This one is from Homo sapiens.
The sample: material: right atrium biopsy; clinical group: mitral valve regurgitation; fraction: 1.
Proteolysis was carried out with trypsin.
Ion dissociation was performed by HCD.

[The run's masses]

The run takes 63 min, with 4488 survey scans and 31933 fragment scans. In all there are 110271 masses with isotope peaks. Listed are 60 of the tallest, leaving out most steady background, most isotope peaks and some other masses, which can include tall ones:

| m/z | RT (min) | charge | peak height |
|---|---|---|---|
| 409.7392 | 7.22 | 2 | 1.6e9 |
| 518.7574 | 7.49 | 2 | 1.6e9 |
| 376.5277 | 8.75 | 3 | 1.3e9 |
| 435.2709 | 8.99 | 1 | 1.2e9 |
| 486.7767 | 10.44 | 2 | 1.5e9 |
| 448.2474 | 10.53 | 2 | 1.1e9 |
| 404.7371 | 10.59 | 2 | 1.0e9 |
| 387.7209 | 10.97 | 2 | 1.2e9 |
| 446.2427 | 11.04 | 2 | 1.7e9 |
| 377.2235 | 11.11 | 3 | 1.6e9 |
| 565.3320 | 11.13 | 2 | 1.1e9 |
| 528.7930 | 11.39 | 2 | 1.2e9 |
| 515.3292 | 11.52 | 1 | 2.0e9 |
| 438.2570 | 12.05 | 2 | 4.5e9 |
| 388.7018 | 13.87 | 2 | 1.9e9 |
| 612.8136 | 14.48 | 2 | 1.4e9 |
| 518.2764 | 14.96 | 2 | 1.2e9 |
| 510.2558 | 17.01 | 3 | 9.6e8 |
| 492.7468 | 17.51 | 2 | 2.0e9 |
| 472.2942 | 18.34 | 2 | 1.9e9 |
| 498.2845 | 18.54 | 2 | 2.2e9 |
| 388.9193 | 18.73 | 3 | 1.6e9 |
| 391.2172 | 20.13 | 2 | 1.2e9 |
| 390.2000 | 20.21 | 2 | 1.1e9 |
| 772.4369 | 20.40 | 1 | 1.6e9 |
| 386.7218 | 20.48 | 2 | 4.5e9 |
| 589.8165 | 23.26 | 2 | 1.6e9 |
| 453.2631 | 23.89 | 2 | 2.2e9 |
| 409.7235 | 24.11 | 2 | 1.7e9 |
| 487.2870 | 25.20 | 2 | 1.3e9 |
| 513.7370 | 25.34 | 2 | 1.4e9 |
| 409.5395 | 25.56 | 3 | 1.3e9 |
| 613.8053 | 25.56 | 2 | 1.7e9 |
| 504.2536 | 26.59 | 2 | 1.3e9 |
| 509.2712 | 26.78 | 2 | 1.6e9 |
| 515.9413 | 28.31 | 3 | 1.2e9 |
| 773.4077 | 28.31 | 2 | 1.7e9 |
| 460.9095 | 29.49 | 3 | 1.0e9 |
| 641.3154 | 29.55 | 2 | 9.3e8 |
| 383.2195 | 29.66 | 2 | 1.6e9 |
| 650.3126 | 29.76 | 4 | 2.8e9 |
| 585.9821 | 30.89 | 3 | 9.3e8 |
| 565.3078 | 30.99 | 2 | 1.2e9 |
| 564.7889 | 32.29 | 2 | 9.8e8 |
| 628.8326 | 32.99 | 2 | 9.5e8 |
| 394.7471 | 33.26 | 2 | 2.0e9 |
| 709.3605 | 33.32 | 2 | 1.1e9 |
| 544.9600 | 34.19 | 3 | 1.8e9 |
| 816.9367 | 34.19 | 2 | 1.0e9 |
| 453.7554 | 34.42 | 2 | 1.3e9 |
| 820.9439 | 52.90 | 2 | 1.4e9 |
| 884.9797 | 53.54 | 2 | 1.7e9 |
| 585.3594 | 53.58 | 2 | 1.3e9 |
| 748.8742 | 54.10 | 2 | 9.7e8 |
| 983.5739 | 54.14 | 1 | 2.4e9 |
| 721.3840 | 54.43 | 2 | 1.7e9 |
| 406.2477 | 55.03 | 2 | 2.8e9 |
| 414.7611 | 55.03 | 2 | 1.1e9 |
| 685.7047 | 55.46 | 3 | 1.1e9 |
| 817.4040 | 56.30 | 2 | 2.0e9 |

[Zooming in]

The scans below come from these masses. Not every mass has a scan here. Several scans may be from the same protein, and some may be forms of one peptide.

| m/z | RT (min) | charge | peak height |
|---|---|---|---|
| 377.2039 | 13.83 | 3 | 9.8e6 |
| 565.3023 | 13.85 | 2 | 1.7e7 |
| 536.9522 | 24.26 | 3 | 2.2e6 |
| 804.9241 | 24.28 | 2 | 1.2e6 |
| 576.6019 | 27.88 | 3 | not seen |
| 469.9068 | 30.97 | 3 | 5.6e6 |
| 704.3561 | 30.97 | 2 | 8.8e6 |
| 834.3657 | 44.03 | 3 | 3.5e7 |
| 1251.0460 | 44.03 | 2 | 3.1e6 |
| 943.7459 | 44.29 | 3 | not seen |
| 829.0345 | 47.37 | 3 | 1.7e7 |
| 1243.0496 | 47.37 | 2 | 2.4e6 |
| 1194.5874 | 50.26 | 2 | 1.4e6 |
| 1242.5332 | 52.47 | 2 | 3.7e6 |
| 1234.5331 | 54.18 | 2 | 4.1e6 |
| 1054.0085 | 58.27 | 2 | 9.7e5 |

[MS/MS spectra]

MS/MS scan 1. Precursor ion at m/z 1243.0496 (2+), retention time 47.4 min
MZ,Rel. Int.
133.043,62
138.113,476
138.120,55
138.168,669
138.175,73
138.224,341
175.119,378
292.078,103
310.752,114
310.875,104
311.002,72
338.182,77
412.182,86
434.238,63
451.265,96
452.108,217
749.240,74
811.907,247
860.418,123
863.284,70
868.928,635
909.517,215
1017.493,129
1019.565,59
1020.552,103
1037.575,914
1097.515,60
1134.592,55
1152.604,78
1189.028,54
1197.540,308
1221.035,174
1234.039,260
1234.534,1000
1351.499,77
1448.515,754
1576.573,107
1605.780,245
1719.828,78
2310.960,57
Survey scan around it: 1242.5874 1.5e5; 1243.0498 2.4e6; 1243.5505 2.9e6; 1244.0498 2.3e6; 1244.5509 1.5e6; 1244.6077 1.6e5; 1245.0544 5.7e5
Possible peptides:
#1 C(cam)MC(cam)PAENPGC(cam)RDQPFTILYR, near certain
Interpreted peaks: 133.043: a1+, 175.119: y1+, 292.078: b2+, 338.182: y2+, 412.182: internal PAEN, 434.238: y3-NH3+, 451.265: y3+, 452.108: b3+, 749.240: b6+, 811.907: y13++, 860.418: y14-NH3++, 863.284: b7+, 868.928: y14++, 909.517: y7+, 1017.493: y17++, 1019.565: y8-H2O+, 1020.552: y8-NH3+, 1037.575: y8+, 1097.515: y18++, 1134.592: y9-H2O+, 1152.604: y9+, 1234.039: prec-H2O++, 1234.534: prec-NH3++, 1448.515: b12+, 1576.573: b13+, 1605.780: y13-NH3+, 1719.828: y14-NH3+, 2310.960: b19+

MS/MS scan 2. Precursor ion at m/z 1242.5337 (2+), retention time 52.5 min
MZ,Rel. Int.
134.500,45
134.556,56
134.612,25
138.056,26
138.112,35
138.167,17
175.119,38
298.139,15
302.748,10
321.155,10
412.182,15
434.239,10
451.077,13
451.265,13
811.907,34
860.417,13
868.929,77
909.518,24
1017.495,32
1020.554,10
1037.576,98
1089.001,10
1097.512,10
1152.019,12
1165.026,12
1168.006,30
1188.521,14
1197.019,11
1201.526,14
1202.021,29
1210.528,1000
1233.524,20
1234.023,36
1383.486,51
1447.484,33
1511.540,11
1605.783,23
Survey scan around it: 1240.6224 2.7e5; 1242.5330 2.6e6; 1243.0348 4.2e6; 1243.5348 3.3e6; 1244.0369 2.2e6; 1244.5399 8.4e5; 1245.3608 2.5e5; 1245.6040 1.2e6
Possible peptides:
#1 C(pyrocam)M(ox)C(cam)PAENPGC(cam)RDQPFTILYR, toss-up
Interpreted peaks: 175.119: y1+, 298.139: internal PAE, 321.155: y2-NH3+, 412.182: internal PAEN, 434.239: y3-NH3+, 451.077: b3+, 451.265: y3+, 811.907: y13++, 860.417: y14-NH3++, 868.929: y14++, 909.518: y7+, 1017.495: y17++, 1020.554: y8-NH3+, 1037.576: y8+, 1089.001: y18-NH3++, 1097.512: y18++, 1210.528: prec-CH4SO++, 1233.524: prec-H2O++, 1234.023: prec-NH3++, 1383.486: b12-CH4SO+, 1447.484: b12+, 1511.540: b13-CH4SO+, 1605.783: y13-NH3+

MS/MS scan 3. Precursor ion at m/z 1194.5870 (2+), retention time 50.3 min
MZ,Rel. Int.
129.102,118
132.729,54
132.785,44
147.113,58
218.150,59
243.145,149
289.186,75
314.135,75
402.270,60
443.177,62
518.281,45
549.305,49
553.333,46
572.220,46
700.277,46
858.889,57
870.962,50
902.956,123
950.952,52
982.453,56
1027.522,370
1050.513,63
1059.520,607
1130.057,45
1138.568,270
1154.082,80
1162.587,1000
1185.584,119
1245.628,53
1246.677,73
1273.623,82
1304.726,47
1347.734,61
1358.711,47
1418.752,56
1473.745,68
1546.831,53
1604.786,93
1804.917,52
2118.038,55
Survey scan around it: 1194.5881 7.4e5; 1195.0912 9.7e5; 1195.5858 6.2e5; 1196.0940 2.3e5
Possible peptides:
#1 GGGVPTDEEQATGLEREIM(ox)LAAK, near certain
Interpreted peaks: 129.102: y1-H2O+, 147.113: y1+, 218.150: y2+, 289.186: y3+, 314.135: internal PTD, 402.270: y4+, 443.177: internal PTDE, 549.305: y5+, 572.220: internal PTDEE, 700.277: internal PTDEEQ, 870.962: y16-CH4SO++, 902.956: y16++, 1027.522: y19-CH4SO++, 1059.520: y19++, 1162.587: prec-CH4SO++, 1185.584: prec-H2O++, 1246.677: y11+, 1347.734: y12+, 1418.752: y13+, 1546.831: y14+, 1804.917: y16+, 2118.038: y19+

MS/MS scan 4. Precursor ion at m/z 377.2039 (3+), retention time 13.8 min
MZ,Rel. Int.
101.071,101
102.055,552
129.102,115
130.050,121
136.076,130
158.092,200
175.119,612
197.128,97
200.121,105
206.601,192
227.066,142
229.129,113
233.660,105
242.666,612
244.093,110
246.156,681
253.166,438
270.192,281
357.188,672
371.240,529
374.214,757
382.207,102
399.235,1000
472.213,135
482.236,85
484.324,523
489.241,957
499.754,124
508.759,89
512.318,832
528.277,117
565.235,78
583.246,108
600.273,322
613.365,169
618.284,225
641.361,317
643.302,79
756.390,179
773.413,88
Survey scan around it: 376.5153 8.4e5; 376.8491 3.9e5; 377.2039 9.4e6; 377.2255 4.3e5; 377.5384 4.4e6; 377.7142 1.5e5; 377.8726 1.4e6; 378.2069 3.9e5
Possible peptides:
#1 LRELEDQAR, near certain
Interpreted peaks: 101.071: immonium Q, 102.055: immonium E, 158.092: y1-NH3+, 175.119: y1+, 200.121: b3++, 229.129: y2-NH3+, 244.093: internal DQ, 246.156: y2+, 253.166: b2-NH3+, 270.192: b2+, 357.188: y3-NH3+, 371.240: a3+, 374.214: y3+, 382.207: b3-NH3+, 399.235: b3+, 472.213: y4-NH3+, 484.324: a4+, 489.241: y4+, 499.754: y8-H2O++, 508.759: y8++, 512.318: b4+, 528.277: internal RELE, 600.273: y5-H2O+, 613.365: a5+, 618.284: y5+, 641.361: b5+, 756.390: b6+

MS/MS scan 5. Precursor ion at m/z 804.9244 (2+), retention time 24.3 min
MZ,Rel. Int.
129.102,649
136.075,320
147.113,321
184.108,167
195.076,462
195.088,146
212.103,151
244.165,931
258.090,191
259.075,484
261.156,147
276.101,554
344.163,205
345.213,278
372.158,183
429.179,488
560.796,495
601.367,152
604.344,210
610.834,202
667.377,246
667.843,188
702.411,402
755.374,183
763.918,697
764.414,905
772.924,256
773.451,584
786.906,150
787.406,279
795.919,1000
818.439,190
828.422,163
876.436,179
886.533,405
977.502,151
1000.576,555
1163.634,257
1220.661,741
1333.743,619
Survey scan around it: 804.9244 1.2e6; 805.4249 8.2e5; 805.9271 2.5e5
Possible peptides:
#1 QM(ox)IGYNLATKQTPK, near certain
Interpreted peaks: 129.102: y1-H2O+, 136.075: immonium Y, 147.113: y1+, 212.103: b2-CH4SO+, 244.165: y2+, 258.090: b2-H2O+, 259.075: b2-NH3+, 276.101: b2+, 345.213: y3+, 372.158: b3-NH3+, 429.179: b4-NH3+, 601.367: y5+, 610.834: y11++, 667.377: y12++, 702.411: y6+, 772.924: prec-CH4SO++, 773.451: y7+, 795.919: prec-H2O++, 886.533: y8+, 1000.576: y9+, 1163.634: y10+, 1220.661: y11+, 1333.743: y12+

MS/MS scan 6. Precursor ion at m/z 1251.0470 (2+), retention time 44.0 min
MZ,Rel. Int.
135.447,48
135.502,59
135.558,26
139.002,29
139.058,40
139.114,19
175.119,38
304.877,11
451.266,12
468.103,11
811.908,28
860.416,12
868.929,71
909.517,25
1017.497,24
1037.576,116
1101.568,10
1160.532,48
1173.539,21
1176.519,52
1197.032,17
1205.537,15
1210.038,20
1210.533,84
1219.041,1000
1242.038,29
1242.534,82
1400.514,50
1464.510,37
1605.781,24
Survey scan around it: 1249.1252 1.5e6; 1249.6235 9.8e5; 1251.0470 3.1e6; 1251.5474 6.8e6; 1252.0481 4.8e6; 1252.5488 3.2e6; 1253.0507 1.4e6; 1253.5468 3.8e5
Against scan 1, the neutral mass is about 15.99 Da heavier. The peaks in common include that scan's y1+, y3+, y7+, y8+, y13++, y14++ and y17++. Shifted by that mass: scan 1's b3+ to 468.103, b12+ to 1464.510.
Possible peptides:
#1 C(cam)M(ox)C(cam)PAENPGC(cam)RDQPFTILYR, very likely
Interpreted peaks: 175.119: y1+, 451.266: y3+, 468.103: b3+, 811.908: y13++, 860.416: y14-NH3++, 868.929: y14++, 909.517: y7+, 1017.497: y17++, 1037.576: y8+, 1219.041: prec-CH4SO++, 1242.038: prec-H2O++, 1242.534: prec-NH3++, 1400.514: b12-CH4SO+, 1464.510: b12+, 1605.781: y13-NH3+

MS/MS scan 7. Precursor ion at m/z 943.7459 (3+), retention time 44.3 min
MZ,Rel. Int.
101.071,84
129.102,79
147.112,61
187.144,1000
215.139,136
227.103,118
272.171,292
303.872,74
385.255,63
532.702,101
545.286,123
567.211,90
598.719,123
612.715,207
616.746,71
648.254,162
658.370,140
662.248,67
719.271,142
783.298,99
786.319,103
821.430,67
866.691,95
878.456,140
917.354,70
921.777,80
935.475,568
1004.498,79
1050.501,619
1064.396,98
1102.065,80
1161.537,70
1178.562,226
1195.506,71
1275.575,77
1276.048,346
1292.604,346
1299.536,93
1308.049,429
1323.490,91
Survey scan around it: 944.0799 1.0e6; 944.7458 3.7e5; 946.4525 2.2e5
Possible peptides:
#1 TIPEAC(cam)RGDM(ox)MC(cam)VNQN(deam)GGYLC(cam)IPR, toss-up
#2 TIPEAC(cam)RGDMM(ox)C(cam)VNQN(deam)GGYLC(cam)IPR, toss-up
Interpreted peaks (top candidate): 101.071: immonium Q, 187.144: a2+, 215.139: b2+, 227.103: internal PE, 272.171: y2+, 385.255: y3+, 545.286: y4+, 658.370: y5+, 821.430: y6+, 878.456: y7+, 935.475: y8+, 1050.501: y9+, 1161.537: y10-NH3+, 1178.562: y10+, 1275.575: y11-NH3+, 1276.048: y22-CH4SO++, 1292.604: y11+, 1299.536: y22-NH3++, 1308.049: y22++

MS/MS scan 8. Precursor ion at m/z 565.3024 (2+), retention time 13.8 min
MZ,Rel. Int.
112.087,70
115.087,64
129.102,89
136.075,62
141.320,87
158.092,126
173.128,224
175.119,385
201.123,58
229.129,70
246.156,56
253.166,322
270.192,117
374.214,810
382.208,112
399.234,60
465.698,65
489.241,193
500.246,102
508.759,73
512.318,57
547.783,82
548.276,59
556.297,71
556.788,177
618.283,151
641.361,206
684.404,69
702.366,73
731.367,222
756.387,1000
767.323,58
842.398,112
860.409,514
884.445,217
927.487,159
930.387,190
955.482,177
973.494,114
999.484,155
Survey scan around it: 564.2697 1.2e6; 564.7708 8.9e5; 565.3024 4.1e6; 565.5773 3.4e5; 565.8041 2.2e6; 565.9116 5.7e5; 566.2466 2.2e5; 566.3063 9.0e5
The same neutral mass as scan 4, in a different charge state and at about the same time. The peaks in common include scan 4's b5+, b6+, y1+, y2+, y3+, y4+, y5+ and y8++.
Possible peptides:
#1 LRELEDQAR, near certain
Interpreted peaks: 112.087: immonium R-NH3, 158.092: y1-NH3+, 175.119: y1+, 229.129: y2-NH3+, 246.156: y2+, 253.166: b2-NH3+, 270.192: b2+, 374.214: y3+, 382.208: b3-NH3+, 399.234: b3+, 489.241: y4+, 500.246: y8-NH3++, 508.759: y8++, 512.318: b4+, 556.297: prec-H2O++, 556.788: prec-NH3++, 618.283: y5+, 641.361: b5+, 731.367: y6+, 756.387: b6+, 842.398: y7-H2O+, 860.409: y7+, 884.445: b7+, 927.487: a8+, 955.482: b8+, 999.484: y8-NH3+

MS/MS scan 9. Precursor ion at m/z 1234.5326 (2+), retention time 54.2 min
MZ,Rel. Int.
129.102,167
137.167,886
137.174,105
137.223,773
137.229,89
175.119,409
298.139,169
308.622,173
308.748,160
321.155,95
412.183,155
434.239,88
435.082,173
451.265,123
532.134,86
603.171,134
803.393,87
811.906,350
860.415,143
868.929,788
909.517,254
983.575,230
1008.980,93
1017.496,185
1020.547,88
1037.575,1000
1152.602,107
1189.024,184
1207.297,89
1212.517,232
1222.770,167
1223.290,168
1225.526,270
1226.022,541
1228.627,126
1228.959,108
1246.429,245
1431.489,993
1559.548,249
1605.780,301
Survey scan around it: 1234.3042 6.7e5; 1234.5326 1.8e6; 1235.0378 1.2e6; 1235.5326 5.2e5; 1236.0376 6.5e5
Possible peptides: no confident match

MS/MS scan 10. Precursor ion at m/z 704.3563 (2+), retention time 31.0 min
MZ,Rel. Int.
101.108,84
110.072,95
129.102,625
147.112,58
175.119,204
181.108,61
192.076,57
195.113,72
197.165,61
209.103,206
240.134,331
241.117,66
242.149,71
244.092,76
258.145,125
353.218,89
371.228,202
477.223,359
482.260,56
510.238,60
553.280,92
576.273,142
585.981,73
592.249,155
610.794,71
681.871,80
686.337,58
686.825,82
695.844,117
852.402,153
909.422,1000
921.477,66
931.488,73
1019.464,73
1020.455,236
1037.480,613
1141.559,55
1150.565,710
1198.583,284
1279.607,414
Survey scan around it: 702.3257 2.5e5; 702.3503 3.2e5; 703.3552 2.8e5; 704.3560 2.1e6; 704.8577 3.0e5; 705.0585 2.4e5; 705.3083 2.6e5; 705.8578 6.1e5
Possible peptides:
#1 KEIQGFLDC(cam)AAR, near certain
Interpreted peaks: 101.108: a1+, 175.119: y1+, 240.134: b2-H2O+, 241.117: b2-NH3+, 242.149: internal IQ, 258.145: b2+, 353.218: b3-H2O+, 371.228: b3+, 477.223: y4+, 482.260: b4-NH3+, 510.238: y9-H2O++, 592.249: y5+, 695.844: prec-NH3++, 852.402: y7+, 909.422: y8+, 931.488: b8+, 1019.464: y9-H2O+, 1020.455: y9-NH3+, 1037.480: y9+, 1150.565: y10+, 1279.607: y11+

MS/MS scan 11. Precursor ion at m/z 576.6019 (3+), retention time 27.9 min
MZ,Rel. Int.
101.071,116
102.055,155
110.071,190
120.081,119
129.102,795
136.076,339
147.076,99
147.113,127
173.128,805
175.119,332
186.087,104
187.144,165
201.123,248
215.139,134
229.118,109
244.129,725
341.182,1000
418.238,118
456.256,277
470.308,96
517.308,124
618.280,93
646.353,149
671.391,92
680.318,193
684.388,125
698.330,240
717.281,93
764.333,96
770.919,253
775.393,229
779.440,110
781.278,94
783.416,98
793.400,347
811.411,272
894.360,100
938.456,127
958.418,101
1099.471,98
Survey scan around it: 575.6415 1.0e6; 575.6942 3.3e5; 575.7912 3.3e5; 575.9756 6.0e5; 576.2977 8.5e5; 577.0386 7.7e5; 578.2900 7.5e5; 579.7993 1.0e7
Possible peptides:
#1 SIETFKQIDM(ox)DNDR, very likely
Interpreted peaks: 101.071: immonium Q, 102.055: immonium E, 120.081: immonium F, 173.128: a2+, 175.119: y1+, 201.123: b2+, 717.281: y6-CH4SO+, 764.333: y12++, 781.278: y6+, 894.360: y7+, 958.418: y8-CH4SO+

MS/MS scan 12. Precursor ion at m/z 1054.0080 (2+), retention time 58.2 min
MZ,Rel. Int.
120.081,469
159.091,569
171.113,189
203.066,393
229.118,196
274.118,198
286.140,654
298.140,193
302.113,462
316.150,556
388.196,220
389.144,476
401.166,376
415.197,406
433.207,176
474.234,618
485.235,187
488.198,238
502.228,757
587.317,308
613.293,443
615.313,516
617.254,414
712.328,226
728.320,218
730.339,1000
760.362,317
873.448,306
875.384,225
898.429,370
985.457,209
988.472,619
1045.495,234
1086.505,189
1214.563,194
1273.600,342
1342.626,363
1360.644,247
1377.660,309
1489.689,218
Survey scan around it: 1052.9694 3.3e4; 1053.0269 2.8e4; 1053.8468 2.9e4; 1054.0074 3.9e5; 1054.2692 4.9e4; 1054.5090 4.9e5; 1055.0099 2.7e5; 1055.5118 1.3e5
Possible peptides: no peptide assigned

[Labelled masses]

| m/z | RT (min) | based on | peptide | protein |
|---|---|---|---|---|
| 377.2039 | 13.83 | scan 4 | LRELEDQAR | KANK3 |
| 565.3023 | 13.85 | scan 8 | LRELEDQAR | KANK3 |
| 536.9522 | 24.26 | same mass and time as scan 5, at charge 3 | QM(ox)IGYNLATKQTPK | SUCLG2 |
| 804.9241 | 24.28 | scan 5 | QM(ox)IGYNLATKQTPK | SUCLG2 |
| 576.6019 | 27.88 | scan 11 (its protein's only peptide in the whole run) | SIETFKQIDM(ox)DNDR | FKBP7 (rests on one peptide) |
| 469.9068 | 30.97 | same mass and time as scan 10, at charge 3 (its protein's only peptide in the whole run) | KEIQGFLDC(cam)AAR | CHCHD1 (rests on one peptide) |
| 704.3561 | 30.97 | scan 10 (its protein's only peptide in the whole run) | KEIQGFLDC(cam)AAR | CHCHD1 (rests on one peptide) |
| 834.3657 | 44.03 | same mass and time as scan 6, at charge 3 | C(cam)M(ox)C(cam)PAENPGC(cam)RDQPFTILYR | FBLN5 |
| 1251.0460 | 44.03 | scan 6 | C(cam)M(ox)C(cam)PAENPGC(cam)RDQPFTILYR | FBLN5 |
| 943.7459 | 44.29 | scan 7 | TIPEAC(cam)RGDM(ox)MC(cam)VNQN(deam)GGYLC(cam)IPR (site uncertain) | FBLN5 |
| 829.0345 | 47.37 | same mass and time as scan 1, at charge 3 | C(cam)MC(cam)PAENPGC(cam)RDQPFTILYR | FBLN5 |
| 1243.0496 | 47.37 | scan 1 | C(cam)MC(cam)PAENPGC(cam)RDQPFTILYR | FBLN5 |
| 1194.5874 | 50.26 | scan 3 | GGGVPTDEEQATGLEREIM(ox)LAAK | COX5B |
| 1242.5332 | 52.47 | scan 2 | C(pyrocam)M(ox)C(cam)PAENPGC(cam)RDQPFTILYR (only a guess) | FBLN5, if the peptide is right |
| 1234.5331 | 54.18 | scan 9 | no label | - |
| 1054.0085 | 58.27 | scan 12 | no label | - |

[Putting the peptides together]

- Scans 1, 6 and 7: 2 peptides of Fibulin-5 (FBLN5, Q9UBX5). These scans cover residues 48-71 and 332-351 of its 448 residues. Scan 2 may belong here too.